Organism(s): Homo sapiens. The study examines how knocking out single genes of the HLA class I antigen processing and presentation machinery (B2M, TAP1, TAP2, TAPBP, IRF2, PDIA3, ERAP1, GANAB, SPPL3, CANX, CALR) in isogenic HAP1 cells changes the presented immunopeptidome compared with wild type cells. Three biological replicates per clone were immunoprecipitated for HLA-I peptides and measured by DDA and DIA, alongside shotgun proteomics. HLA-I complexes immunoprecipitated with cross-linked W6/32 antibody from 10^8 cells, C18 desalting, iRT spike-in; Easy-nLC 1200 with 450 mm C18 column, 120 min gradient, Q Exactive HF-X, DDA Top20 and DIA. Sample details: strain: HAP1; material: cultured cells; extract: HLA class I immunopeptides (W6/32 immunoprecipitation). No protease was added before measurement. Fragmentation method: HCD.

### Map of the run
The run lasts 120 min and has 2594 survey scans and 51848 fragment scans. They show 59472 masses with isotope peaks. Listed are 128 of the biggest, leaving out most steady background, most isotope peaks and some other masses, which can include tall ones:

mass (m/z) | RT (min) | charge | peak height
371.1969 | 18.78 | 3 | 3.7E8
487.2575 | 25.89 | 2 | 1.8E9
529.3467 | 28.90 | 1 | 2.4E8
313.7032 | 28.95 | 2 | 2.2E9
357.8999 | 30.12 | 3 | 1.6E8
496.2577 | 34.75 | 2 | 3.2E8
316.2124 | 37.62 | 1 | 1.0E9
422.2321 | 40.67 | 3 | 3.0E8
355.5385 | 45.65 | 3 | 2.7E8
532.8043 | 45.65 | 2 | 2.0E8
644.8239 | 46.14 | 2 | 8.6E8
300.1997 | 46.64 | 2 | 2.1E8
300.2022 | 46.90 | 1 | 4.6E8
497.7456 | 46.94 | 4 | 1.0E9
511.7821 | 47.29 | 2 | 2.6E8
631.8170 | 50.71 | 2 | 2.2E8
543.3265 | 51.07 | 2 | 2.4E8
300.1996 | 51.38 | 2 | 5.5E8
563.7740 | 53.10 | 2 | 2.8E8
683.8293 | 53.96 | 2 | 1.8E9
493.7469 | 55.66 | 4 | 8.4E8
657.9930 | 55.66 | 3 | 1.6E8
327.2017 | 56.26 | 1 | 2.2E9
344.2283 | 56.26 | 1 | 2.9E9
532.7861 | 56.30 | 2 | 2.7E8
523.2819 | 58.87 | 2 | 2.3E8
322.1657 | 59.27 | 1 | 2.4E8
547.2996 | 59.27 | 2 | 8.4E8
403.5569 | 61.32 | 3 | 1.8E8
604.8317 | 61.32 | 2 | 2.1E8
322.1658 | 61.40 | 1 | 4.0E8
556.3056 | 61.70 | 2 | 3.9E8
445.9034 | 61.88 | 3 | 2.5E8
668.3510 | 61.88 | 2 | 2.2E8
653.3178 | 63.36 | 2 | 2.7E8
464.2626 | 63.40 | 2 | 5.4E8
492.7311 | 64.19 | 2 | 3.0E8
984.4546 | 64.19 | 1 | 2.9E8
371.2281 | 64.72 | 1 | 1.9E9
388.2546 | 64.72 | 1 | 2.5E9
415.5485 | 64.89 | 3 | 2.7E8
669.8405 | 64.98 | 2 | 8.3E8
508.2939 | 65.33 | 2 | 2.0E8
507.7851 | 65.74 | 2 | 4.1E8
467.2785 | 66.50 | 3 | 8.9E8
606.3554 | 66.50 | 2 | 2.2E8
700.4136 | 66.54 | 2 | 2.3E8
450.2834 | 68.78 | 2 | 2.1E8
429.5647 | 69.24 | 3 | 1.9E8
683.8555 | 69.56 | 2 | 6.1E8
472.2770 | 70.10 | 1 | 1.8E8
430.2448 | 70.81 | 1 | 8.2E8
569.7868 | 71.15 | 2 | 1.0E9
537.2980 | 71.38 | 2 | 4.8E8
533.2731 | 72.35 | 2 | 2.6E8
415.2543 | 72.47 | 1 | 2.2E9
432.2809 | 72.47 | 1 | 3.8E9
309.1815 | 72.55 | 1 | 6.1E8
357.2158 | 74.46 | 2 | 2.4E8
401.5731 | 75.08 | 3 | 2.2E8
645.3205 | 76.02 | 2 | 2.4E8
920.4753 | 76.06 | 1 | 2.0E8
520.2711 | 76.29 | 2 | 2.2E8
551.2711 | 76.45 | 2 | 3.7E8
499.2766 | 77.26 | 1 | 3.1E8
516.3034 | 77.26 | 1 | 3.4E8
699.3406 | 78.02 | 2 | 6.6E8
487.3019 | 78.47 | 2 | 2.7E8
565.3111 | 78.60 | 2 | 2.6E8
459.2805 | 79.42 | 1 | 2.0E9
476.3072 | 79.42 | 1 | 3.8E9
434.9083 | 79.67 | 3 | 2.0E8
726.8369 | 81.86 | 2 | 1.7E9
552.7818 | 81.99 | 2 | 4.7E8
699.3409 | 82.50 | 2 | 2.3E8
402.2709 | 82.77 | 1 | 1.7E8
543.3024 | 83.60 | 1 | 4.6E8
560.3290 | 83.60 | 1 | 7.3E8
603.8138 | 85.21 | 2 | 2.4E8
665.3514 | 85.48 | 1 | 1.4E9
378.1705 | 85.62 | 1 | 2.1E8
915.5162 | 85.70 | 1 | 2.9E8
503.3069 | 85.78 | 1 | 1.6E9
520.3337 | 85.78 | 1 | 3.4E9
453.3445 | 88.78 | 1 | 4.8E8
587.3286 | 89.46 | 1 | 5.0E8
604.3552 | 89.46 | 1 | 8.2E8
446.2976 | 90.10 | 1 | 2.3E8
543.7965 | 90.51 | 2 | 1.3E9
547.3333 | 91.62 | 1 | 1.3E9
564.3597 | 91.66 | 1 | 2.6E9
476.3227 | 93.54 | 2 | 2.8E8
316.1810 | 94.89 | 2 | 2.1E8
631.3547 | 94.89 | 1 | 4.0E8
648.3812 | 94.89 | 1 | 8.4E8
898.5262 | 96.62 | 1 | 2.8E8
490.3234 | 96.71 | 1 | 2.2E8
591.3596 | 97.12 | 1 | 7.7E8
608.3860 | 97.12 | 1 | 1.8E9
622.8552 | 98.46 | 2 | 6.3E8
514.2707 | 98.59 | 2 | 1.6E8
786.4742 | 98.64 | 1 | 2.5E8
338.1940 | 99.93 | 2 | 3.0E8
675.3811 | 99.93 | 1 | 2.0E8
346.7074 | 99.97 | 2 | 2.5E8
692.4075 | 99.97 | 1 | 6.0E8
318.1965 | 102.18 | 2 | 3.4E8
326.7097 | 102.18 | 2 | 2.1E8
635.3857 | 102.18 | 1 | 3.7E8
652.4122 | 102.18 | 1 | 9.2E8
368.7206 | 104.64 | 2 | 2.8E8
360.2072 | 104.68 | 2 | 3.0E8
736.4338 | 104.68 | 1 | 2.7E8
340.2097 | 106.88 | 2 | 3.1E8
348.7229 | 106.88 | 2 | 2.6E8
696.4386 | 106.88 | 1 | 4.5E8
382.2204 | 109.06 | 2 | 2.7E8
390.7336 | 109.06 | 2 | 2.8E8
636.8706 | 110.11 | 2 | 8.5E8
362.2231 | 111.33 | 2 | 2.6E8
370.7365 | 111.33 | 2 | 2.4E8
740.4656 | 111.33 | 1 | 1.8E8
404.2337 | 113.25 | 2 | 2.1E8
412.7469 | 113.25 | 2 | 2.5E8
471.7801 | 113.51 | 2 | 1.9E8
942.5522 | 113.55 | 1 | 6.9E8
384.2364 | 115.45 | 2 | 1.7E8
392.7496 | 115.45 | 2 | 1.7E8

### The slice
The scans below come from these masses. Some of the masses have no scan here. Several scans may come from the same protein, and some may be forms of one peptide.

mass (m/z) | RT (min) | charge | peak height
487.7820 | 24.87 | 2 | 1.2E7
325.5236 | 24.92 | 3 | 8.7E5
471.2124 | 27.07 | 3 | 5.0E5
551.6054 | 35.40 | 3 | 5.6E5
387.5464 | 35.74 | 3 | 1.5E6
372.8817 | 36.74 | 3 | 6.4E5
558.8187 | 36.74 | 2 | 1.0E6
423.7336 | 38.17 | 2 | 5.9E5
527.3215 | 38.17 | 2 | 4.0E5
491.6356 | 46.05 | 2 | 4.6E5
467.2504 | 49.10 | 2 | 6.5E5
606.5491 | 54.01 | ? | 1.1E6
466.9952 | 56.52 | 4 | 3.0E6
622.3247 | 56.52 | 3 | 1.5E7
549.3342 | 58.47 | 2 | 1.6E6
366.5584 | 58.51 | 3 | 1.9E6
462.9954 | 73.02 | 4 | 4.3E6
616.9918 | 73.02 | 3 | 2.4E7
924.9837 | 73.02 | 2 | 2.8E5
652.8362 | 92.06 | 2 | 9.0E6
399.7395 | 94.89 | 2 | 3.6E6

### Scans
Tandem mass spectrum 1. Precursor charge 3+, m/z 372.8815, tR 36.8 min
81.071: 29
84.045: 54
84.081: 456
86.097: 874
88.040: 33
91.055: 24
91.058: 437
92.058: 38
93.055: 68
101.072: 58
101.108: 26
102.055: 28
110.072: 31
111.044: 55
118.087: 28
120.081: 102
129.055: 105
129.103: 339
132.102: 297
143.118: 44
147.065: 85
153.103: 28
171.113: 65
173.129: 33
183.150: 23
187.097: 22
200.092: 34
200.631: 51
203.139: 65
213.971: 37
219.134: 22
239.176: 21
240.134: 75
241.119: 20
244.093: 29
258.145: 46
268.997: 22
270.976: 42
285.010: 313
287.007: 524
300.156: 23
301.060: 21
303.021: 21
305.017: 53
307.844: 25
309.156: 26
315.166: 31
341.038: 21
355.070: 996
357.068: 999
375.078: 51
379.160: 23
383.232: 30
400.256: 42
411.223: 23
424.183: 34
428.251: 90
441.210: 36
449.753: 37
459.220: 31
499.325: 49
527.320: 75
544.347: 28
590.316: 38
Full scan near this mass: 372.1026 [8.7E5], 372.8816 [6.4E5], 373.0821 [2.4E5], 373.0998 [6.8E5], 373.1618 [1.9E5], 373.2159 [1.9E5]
Ions assigned: 132.10: y1; 219.13: y2; 590.32: y5; 258.15: b2; 315.17: b3; 428.25: b4; 527.32: b5; 449.75: b8++; 240.13: b2-H2O; 241.12: b2-NH3; 411.22: b4-NH3; 383.23: b7-H2O++; 101.11: a1; 400.26: a4; 499.33: a5; 300.16: internal EGI; 459.22: internal KQDS; 84.05: E-H2O immonium; 84.08: K-NH3 immonium; 86.10: L/I immonium; 88.04: D immonium; 101.07: Q immonium; 102.06: E immonium
Best hit: KEGIVKQDSL
Probability correct: 99%

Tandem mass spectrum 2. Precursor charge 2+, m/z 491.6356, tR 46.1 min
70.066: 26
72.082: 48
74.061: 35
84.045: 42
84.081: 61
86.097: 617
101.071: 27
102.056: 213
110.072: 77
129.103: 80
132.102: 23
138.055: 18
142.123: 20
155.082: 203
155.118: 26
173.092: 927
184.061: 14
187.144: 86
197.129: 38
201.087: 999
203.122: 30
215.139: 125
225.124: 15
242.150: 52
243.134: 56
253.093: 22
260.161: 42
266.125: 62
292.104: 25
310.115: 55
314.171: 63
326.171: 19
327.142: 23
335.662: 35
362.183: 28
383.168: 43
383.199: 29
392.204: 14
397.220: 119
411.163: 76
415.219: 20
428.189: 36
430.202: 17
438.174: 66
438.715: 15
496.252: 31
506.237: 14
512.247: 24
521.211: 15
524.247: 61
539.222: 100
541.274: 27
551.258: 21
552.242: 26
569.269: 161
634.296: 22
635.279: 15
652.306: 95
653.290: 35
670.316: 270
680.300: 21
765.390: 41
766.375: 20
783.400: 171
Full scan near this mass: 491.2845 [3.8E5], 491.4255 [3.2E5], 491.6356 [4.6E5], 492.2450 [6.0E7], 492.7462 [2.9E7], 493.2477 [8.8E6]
Ions assigned: none made
Best hit: no reliable match

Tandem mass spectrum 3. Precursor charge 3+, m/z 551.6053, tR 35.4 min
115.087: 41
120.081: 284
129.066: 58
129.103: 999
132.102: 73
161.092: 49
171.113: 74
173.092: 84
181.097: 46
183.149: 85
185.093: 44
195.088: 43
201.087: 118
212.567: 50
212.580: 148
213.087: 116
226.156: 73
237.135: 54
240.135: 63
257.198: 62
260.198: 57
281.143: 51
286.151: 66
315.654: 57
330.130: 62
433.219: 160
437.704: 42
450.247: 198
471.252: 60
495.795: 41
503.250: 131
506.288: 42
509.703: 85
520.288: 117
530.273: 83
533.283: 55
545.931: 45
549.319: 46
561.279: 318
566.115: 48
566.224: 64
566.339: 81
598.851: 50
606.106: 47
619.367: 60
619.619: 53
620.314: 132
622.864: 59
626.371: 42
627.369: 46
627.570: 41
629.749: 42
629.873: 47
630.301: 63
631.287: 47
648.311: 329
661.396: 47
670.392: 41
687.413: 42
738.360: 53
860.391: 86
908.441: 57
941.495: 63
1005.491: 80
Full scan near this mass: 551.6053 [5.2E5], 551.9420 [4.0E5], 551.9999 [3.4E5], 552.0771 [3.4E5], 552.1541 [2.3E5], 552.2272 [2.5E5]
Ions assigned: 132.10: y1; 260.20: y2; 908.44: y7; 1005.49: y8; 503.25: y8++; 286.15: b2; 433.22: b3; 561.28: b4; 281.14: b4++; 648.31: b5; 860.39: b7; 941.50: y8-CH4SO; 471.25: y8-CH4SO++; 630.30: b5-H2O; 631.29: b5-NH3; 315.65: b5-H2O++; 533.28: a4; 620.31: a5; 530.27: parent-CH4SO+++; 545.93: parent-NH3+++; 120.08: F immonium
Best hit: REFQSPDEEM[+15.9949]KKI
Probability correct: 99%

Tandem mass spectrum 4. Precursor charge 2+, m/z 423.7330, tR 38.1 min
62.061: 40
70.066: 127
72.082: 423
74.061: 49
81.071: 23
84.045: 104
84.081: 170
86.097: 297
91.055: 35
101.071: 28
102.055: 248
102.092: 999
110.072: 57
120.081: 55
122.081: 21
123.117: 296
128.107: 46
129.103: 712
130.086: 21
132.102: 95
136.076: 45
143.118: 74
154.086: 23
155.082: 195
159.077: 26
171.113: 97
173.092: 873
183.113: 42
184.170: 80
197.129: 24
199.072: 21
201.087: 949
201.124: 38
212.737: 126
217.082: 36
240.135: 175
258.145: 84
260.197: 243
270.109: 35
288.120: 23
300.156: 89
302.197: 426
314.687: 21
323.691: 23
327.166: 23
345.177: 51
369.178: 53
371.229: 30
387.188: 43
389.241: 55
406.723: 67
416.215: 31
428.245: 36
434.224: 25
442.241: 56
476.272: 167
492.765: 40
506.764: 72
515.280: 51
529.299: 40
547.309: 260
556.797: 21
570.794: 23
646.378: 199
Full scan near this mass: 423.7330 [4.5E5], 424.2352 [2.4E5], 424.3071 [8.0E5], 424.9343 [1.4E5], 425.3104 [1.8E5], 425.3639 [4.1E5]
Ions assigned: 132.10: y1; 260.20: y2; 389.24: y3; 476.27: y4; 547.31: y5; 646.38: y6; 323.69: y6++; 201.09: b2; 300.16: b3; 371.23: y3-H2O; 529.30: y5-H2O; 314.69: y6-H2O++; 173.09: a2; 143.12: internal VA-CO; 159.08: internal AS; 171.11: internal VA; 199.07: internal SE-H2O; 217.08: internal SE; 240.14: internal EK-H2O; 258.15: internal EK; 270.11: internal ASE-H2O; 288.12: internal ASE; 327.17: internal SEK-H2O; 345.18: internal SEK; 387.19: internal EVAS; 416.22: internal ASEK; 72.08: V immonium; 84.05: E-H2O immonium; 84.08: K-NH3 immonium; 86.10: L/I immonium; 102.06: E immonium
Best hit: AEVASEKL
Probability correct: 98%

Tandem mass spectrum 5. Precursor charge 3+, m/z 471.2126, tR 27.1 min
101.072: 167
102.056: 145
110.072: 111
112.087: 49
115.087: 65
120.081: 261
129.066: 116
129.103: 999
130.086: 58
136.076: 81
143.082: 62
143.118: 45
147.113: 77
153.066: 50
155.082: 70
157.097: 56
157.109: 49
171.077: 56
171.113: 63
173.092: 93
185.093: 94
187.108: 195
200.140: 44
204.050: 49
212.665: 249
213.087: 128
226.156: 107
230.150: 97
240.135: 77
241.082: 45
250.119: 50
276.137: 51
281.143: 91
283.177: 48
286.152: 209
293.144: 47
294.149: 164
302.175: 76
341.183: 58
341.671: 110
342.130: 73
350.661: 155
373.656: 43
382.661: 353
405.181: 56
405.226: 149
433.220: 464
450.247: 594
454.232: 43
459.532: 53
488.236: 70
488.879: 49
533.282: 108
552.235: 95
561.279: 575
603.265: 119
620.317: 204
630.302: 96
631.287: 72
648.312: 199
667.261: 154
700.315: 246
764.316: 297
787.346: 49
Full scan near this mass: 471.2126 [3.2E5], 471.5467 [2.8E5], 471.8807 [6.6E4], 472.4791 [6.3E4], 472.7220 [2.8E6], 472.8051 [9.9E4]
Compared with scan 3, the neutral mass is about 241.18 Da lighter. Shared peaks include that scan's b2, b3, b4, b4++ and b5. Shifted by that mass, divided by the ion's charge: that scan's y7 to 667.26 (y5 here), y8 to 764.32 (y6 here), y8++ to 382.66 (y6++ here).
Ions assigned: 147.11: y1; 294.15: y2; 552.24: y4; 667.26: y5; 764.32: y6; 382.66: y6++; 286.15: b2; 433.22: b3; 561.28: b4; 281.14: b4++; 648.31: b5; 129.10: y1-H2O; 130.09: y1-NH3; 230.15: y2-CH4SO; 276.14: y2-H2O; 405.18: y3-H2O; 488.24: y4-CH4SO; 603.27: y5-CH4SO; 700.32: y6-CH4SO; 350.66: y6-CH4SO++; 373.66: y6-H2O++; 787.35: y7-CH4SO; 630.30: b5-H2O; 631.29: b5-NH3; 405.23: a3; 533.28: a4; 620.32: a5; 342.13: internal PDE; 101.07: Q immonium; 102.06: E immonium; 112.09: R-NH3 immonium; 120.08: F immonium
Best hit: REFQSPDEEM[+15.9949]K
Probability correct: 99%

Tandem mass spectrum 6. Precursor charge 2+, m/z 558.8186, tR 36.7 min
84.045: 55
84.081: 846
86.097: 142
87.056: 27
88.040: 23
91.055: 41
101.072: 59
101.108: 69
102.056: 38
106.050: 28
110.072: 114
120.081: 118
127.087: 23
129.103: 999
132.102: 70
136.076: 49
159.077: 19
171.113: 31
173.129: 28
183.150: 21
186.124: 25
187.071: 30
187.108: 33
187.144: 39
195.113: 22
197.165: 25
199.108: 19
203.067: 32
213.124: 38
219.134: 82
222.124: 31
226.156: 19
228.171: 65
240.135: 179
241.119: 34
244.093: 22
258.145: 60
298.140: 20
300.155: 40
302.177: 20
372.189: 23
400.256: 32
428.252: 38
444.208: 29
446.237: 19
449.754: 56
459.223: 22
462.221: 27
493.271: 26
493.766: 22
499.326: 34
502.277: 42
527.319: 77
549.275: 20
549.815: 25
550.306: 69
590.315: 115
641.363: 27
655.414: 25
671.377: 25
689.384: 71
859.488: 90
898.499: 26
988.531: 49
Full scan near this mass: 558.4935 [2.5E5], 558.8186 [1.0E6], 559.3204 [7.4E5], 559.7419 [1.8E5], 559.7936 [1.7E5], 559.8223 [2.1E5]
The same neutral mass as scan 1, at another charge and at about the same time. Shared peaks include scan 1's b2, b4, b5, b8++, y1, y2 and y5.
Ions assigned: 132.10: y1; 219.13: y2; 462.22: y4; 590.32: y5; 689.38: y6; 859.49: y8; 988.53: y9; 258.15: b2; 428.25: b4; 527.32: b5; 655.41: b6; 898.50: b8; 449.75: b8++; 493.27: b9++; 444.21: y4-H2O; 671.38: y6-H2O; 240.14: b2-H2O; 241.12: b2-NH3; 298.14: b3-NH3; 101.11: a1; 400.26: a4; 499.33: a5; 549.82: parent-H2O++; 550.31: parent-NH3++; 300.16: internal EGI; 372.19: internal KQD; 459.22: internal KQDS; 84.05: E-H2O immonium; 84.08: K-NH3 immonium; 86.10: L/I immonium; 88.04: D immonium; 101.07: Q immonium; 102.06: E immonium
Best hit: KEGIVKQDSL
Probability correct: 99%

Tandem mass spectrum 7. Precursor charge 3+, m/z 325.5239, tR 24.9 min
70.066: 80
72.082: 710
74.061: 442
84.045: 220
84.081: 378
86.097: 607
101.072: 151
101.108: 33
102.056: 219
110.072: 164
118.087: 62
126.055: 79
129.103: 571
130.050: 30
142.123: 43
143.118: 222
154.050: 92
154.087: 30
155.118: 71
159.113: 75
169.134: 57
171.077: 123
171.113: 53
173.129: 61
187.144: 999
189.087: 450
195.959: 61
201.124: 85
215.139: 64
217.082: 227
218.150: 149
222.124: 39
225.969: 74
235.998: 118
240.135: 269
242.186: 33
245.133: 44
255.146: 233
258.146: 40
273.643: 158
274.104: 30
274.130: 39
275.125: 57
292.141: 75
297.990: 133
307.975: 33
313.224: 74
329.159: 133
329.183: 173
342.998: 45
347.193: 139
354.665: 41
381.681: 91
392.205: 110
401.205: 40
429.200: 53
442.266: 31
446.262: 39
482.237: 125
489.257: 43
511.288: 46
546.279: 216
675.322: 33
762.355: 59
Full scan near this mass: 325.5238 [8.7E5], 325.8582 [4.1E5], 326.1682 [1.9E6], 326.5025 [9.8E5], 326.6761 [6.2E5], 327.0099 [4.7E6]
Ions assigned: none made
Best hit: unassigned
Some peaks fit a peptide that may have been co-isolated: TLSEGPHHV, 3+, precursor 326.17. Ions: 118.09: y1; 215.14: b2; 255.15: y2; 392.21: y3; 489.26: y4; 546.28: y5; 675.32: y6; 762.36: y7

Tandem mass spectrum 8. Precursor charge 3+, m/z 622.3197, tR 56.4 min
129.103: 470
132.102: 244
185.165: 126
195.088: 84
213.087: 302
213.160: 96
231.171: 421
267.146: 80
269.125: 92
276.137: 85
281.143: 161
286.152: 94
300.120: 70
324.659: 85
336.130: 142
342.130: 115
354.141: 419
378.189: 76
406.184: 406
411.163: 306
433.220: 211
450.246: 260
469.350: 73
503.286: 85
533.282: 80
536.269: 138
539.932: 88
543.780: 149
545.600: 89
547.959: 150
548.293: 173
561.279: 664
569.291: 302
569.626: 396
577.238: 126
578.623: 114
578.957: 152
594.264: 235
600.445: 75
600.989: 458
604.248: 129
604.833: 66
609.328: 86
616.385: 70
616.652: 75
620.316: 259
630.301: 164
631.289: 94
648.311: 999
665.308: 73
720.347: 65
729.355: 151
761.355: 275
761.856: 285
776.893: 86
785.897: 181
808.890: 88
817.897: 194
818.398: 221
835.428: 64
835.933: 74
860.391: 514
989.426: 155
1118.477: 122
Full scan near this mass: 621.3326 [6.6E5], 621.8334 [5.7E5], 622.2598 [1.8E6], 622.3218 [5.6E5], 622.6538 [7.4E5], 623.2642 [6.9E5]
Compared with scan 3, this peptide measures about 212.14 Da heavier. Recurring here: scan 3's b2, b3, b4, b4++, b5, b7 and y1. Moved by the same mass, divided by the ion's charge: that scan's y8++ to 609.33 (y10++ here).
Ions assigned: 132.10: y1; 231.17: y2; 600.45: y5; 503.29: y8++; 609.33: y10++; 286.15: b2; 433.22: b3; 561.28: b4; 281.14: b4++; 648.31: b5; 324.66: b5++; 860.39: b7; 989.43: b8; 1118.48: b9; 761.36: b12++; 817.90: b13++; 213.16: y2-H2O; 269.13: b2-NH3; 630.30: b5-H2O; 631.29: b5-NH3; 808.89: b13-H2O++; 533.28: a4; 620.32: a5; 600.99: parent-CH4SO+++; 616.65: parent-NH3+++; 300.12: internal SPD; 342.13: internal PDE; 469.35: internal KKIV; 761.86: b12++ iso1; 818.40: b13++ iso1
Best hit: REFQSPDEEM[+15.9949]KKIVL
Probability correct: 90%

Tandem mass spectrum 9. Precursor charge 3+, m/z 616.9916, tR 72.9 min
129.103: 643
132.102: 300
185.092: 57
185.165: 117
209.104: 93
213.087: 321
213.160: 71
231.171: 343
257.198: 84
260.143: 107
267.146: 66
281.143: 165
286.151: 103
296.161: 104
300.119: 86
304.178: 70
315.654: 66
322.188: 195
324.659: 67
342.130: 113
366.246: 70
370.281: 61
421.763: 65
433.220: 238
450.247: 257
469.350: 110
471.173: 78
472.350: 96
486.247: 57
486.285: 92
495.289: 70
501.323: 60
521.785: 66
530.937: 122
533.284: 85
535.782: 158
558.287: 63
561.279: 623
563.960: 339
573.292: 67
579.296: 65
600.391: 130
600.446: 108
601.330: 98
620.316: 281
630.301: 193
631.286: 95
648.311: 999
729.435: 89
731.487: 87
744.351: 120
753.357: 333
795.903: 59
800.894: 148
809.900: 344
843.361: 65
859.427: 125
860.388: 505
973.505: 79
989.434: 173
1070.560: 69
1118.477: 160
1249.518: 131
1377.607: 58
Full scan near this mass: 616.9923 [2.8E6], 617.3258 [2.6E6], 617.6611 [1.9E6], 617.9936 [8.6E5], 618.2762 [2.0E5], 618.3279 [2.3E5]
Relative to scan 8, this peptide measures about 15.98 Da lighter. The peaks in common include that scan's b5, b5++, b7, b8, b9, y1, y2 and y5. Shifted by that mass, divided by the ion's charge: that scan's b12++ to 753.36, b13++ to 809.90, y8++ to 495.29, y10++ to 601.33.
Ions assigned: 132.10: y1; 231.17: y2; 472.35: y4; 600.45: y5; 731.49: y6; 366.25: y6++; 495.29: y8++; 601.33: y10++; 286.15: b2; 433.22: b3; 561.28: b4; 281.14: b4++; 648.31: b5; 324.66: b5++; 860.39: b7; 989.43: b8; 1118.48: b9; 1249.52: b10; 1377.61: b11; 753.36: b12++; 809.90: b13++; 859.43: b14++; 213.16: y2-H2O; 421.76: y7-H2O++; 486.29: y8-H2O++; 630.30: b5-H2O; 631.29: b5-NH3; 315.65: b5-H2O++; 843.36: b7-NH3; 744.35: b12-H2O++; 800.89: b13-H2O++; 533.28: a4; 620.32: a5; 185.09: internal SP; 213.09: internal PD; 257.20: internal KK; 260.14: internal MK; 300.12: internal SPD; 342.13: internal PDE; 370.28: internal KKI; 469.35: internal KKIV; 471.17: internal PDEE; 501.32: internal MKKI
Best hit: REFQSPDEEMKKIVL
Probability correct: 99%

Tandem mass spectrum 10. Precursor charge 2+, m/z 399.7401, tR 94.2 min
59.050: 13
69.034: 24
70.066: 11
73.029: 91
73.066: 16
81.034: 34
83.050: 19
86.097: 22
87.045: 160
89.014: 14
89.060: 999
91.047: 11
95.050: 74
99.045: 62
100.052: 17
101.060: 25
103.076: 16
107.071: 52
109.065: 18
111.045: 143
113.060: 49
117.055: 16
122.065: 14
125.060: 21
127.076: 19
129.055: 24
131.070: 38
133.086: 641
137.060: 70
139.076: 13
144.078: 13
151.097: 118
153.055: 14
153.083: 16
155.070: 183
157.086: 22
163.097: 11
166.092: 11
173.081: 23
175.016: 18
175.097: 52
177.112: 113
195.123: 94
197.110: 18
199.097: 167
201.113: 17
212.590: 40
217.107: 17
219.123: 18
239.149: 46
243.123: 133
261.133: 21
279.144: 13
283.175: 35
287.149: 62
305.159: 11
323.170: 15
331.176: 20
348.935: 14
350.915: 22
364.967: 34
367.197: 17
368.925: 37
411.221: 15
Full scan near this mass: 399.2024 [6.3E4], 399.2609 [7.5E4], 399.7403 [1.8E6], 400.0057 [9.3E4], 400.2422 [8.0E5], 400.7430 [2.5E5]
Ions assigned: none made
Best hit: no confident match

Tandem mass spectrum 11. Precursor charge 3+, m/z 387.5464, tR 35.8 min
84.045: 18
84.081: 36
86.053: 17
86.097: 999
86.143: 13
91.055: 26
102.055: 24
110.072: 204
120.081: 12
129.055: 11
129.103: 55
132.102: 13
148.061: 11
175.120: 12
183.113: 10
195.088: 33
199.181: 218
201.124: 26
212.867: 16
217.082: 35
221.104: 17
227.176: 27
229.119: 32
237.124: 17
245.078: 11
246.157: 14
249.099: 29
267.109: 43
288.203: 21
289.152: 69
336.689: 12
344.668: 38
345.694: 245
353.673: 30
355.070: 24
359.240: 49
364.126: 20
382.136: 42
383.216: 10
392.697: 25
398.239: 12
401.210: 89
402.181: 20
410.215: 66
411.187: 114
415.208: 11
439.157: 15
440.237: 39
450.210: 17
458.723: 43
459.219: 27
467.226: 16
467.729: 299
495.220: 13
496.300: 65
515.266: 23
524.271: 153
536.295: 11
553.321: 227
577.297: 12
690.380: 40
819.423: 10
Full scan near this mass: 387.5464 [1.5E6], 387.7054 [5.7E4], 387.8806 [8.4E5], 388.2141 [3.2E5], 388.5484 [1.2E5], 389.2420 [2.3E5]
Ions assigned: 132.10: y1; 288.20: y2; 359.24: y3; 496.30: y4; 553.32: y5; 690.38: y6; 345.69: y6++; 819.42: y7; 410.22: y7++; 467.73: y8++; 524.27: y9++; 227.18: b2; 515.27: b9++; 536.30: y5-NH3; 401.21: y7-H2O++; 458.72: y8-H2O++; 459.22: y8-NH3++; 199.18: a2; 195.09: internal HG; 201.12: internal LD-CO; 217.08: internal DE-CO; 229.12: internal LD; 245.08: internal DE; 249.10: internal EH-H2O; 267.11: internal EH; 364.13: internal DEH-H2O; 382.14: internal DEH; 439.16: internal DEHG; 495.22: internal LDEH; 84.05: E-H2O immonium; 86.10: L/I immonium; 102.06: E immonium; 110.07: H immonium
Best hit: LLDEHGHARI
Probability correct: 99%

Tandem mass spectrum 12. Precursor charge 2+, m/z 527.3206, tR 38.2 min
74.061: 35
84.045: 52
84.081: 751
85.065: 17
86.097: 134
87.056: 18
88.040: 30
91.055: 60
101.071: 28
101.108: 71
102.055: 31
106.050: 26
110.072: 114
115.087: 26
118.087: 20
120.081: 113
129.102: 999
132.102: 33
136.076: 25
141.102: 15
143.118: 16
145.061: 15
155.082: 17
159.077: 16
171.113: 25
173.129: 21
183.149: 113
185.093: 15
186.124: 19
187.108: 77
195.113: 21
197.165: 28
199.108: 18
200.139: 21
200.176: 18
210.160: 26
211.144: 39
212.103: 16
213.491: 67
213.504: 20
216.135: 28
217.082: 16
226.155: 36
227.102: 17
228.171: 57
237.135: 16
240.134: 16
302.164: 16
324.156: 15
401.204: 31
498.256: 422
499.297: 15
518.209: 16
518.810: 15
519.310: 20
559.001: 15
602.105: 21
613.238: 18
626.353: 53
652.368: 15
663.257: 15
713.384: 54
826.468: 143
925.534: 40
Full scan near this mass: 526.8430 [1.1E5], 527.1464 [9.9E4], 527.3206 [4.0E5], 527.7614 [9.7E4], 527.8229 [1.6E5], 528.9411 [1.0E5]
Ions assigned: 118.09: y1; 401.20: y4; 498.26: y5; 626.35: y6; 713.38: y7; 826.47: y8; 925.53: y9; 228.17: b2; 210.16: b2-H2O; 211.14: b2-NH3; 101.11: a1; 200.18: a2; 518.81: parent-NH3++; 324.16: internal PPE; 84.05: E-H2O immonium; 84.08: K-NH3 immonium; 86.10: L/I immonium; 102.06: E immonium
Best hit: KVLSKPPEGV
Probability correct: 99%

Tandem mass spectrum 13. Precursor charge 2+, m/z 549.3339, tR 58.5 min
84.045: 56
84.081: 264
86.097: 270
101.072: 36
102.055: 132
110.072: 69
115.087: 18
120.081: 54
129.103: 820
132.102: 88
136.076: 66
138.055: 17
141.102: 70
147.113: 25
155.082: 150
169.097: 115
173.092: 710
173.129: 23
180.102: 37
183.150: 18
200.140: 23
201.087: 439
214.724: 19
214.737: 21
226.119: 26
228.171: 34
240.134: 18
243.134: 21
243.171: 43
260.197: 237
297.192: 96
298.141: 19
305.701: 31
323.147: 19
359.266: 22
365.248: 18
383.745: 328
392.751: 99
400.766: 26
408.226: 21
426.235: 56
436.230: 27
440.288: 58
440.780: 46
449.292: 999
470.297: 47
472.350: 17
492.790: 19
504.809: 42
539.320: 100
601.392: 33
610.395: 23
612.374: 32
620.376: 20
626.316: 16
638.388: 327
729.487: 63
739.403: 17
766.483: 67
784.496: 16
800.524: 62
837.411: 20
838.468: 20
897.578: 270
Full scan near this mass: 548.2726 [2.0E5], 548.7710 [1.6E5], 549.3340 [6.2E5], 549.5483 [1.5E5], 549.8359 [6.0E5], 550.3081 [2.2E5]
Ions assigned: 132.10: y1; 260.20: y2; 359.27: y3; 472.35: y4; 601.39: y5; 729.49: y6; 365.25: y6++; 800.52: y7; 400.77: y7++; 897.58: y8; 449.29: y8++; 201.09: b2; 298.14: b3; 626.32: b6; 739.40: b7; 838.47: b8; 243.17: y2-NH3; 440.29: y8-H2O++; 440.78: y8-NH3++; 504.81: y9-H2O++; 240.13: b5-H2O++; 173.09: a2; 141.10: internal PA-CO; 169.10: internal PA; 200.14: internal AK; 228.17: internal VK; 243.13: internal EL; 297.19: internal PAK; 426.24: internal EPAK; 470.30: internal KELV; 539.32: internal PAKEL; 638.39: internal PAKELV; 84.05: E-H2O immonium; 84.08: K-NH3 immonium; 86.10: L/I immonium; 102.06: E immonium
Best hit: AEPAKELVKL
Probability correct: 99%

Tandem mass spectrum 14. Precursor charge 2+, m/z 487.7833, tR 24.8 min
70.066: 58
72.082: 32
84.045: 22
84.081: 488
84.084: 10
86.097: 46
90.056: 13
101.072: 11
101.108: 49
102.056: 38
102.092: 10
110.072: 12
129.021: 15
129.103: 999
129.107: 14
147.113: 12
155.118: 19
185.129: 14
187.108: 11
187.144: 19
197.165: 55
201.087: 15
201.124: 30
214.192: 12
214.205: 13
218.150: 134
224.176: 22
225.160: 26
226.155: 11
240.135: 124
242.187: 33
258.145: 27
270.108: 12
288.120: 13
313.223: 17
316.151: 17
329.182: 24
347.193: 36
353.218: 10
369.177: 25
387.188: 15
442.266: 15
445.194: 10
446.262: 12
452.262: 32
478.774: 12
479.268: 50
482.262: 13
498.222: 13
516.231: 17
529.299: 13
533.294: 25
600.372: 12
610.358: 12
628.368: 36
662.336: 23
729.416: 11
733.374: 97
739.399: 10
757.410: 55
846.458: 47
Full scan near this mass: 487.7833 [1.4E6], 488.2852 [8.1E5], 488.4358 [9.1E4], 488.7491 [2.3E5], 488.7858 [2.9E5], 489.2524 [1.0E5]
Ions assigned: 90.06: y1; 218.15: y2; 347.19: y3; 446.26: y4; 533.29: y5; 662.34: y6; 733.37: y7; 846.46: y8; 242.19: b2; 313.22: b3; 442.27: b4; 529.30: b5; 628.37: b6; 757.41: b7; 201.12: y2-NH3; 329.18: y3-H2O; 258.15: y5-H2O++; 224.18: b2-H2O; 225.16: b2-NH3; 610.36: b6-H2O; 739.40: b7-H2O; 101.11: a1; 214.19: a2; 600.37: a6; 729.42: a7; 478.77: parent-H2O++; 479.27: parent-NH3++; 270.11: internal AES-H2O; 288.12: internal AES; 316.15: internal ESV; 387.19: internal AESV; 445.19: internal ESVE; 72.08: V immonium; 84.05: E-H2O immonium; 84.08: K-NH3 immonium; 86.10: L/I immonium; 102.06: E immonium
Best hit: KLAESVEKA
Probability correct: 99%

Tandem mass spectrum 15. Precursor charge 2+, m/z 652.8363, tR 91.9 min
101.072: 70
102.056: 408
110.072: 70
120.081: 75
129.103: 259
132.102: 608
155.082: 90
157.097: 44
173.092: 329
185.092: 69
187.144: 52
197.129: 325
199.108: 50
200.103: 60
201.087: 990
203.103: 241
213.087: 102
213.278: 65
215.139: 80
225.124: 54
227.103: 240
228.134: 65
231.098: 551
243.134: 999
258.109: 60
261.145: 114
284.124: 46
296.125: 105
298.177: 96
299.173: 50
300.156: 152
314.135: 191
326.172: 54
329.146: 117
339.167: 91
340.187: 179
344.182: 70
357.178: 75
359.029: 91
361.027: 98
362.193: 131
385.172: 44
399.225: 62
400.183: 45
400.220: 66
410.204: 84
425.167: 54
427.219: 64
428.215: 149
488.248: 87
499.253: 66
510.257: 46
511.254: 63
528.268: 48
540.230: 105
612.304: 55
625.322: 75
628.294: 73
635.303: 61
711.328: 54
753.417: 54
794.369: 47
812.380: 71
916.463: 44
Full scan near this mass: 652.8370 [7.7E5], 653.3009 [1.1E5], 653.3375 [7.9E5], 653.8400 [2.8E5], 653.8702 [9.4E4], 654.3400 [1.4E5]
Ions assigned: 132.10: y1; 261.15: y2; 362.19: y3; 201.09: b2; 300.16: b3; 357.18: b4; 428.22: b5; 499.25: b6; 628.29: b7; 243.13: y2-H2O; 344.18: y3-H2O; 339.17: b4-H2O; 410.20: b5-H2O; 711.33: b8-H2O; 812.38: b9-H2O; 173.09: a2; 400.22: a5; 129.10: internal VG-CO; 157.10: internal VG; 185.09: internal TT-H2O; 187.14: internal TL-CO; 197.13: internal TL-H2O; 200.10: internal GAA; 203.10: internal TT; 213.09: internal ET-H2O; 215.14: internal TL; 228.13: internal VGA; 231.10: internal ET; 299.17: internal VGAA; 329.15: internal GAAE; 102.06: E immonium
Best hit: AEVGAAETTLTEL
Probability correct: 99%

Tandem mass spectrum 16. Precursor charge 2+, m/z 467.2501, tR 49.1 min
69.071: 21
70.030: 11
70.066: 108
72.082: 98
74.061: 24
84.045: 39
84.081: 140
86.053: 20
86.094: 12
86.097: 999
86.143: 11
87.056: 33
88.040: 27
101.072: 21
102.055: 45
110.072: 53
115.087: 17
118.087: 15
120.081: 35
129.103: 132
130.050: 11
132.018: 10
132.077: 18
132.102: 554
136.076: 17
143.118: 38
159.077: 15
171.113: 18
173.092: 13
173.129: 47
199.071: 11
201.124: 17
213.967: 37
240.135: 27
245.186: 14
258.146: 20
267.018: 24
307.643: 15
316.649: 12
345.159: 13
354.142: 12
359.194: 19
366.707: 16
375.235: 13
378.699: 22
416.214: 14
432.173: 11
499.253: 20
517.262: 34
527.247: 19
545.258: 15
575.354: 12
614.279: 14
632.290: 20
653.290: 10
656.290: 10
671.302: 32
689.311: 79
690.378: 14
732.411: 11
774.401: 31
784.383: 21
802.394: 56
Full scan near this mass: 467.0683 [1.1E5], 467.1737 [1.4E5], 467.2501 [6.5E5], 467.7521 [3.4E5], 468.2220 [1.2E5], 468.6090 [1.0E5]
Ions assigned: 132.10: y1; 245.19: y2; 258.15: b2; 359.19: b3; 416.21: b4; 517.26: b5; 632.29: b6; 316.65: b6++; 689.31: b7; 345.16: b7++; 802.39: b8; 240.14: b2-H2O; 499.25: b5-H2O; 614.28: b6-H2O; 307.64: b6-H2O++; 671.30: b7-H2O; 784.38: b8-H2O; 774.40: a8; 143.12: internal GI-CO; 159.08: internal TG; 171.11: internal GI; 74.06: T immonium; 84.05: E-H2O immonium; 84.08: K-NH3 immonium; 86.10: L/I immonium; 88.04: D immonium; 102.06: E immonium
Best hit: KETGTDGIL
Probability correct: 99%

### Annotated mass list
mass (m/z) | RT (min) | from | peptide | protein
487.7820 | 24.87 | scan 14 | KLAESVEKA | SUPT16H
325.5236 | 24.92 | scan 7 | unknown | -
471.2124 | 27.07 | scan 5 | REFQSPDEEM[+15.9949]K | SF3B1
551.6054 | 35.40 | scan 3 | REFQSPDEEM[+15.9949]KKI | SF3B1
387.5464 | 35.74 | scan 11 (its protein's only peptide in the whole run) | LLDEHGHARI | GRK3 (rests on one peptide)
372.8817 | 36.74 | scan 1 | KEGIVKQDSL | SUPT16H
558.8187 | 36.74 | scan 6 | KEGIVKQDSL | SUPT16H
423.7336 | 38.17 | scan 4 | AEVASEKL | AKAP12
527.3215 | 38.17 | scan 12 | KVLSKPPEGV | AKAP12
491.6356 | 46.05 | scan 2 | unknown | -
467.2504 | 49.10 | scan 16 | KETGTDGIL | AKAP12
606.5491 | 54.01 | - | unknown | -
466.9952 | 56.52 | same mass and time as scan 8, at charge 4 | REFQSPDEEM[+15.9949]KKIVL | SF3B1
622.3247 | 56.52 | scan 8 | REFQSPDEEM[+15.9949]KKIVL | SF3B1
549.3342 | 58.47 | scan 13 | AEPAKELVKL | AKAP12
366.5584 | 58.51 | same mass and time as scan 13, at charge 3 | AEPAKELVKL | AKAP12
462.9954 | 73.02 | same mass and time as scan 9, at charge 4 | REFQSPDEEMKKIVL | SF3B1
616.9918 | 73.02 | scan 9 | REFQSPDEEMKKIVL | SF3B1
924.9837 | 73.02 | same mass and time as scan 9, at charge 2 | REFQSPDEEMKKIVL | SF3B1
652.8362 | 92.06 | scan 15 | AEVGAAETTLTEL | KRT18 (or a close relative)
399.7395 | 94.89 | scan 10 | unknown | -

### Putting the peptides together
- Scans 1, 6 and 14: 2 peptides of FACT complex subunit SPT16 (SUPT16H, Q9Y5B9). These scans cover residues 216-224 and 642-651 of its 1047 residues.
- Scans 3, 5, 8 and 9: 3 peptides of Splicing factor 3B subunit 1 (SF3B1, O75533). These scans cover residues 775-789 of its 1304 residues.
- Scans 4, 12, 13 and 16: 4 peptides of A-kinase anchor protein 12 (AKAP12, Q02952). These scans cover residues 343-350, 457-466, 487-496 and 721-729 of its 1782 residues.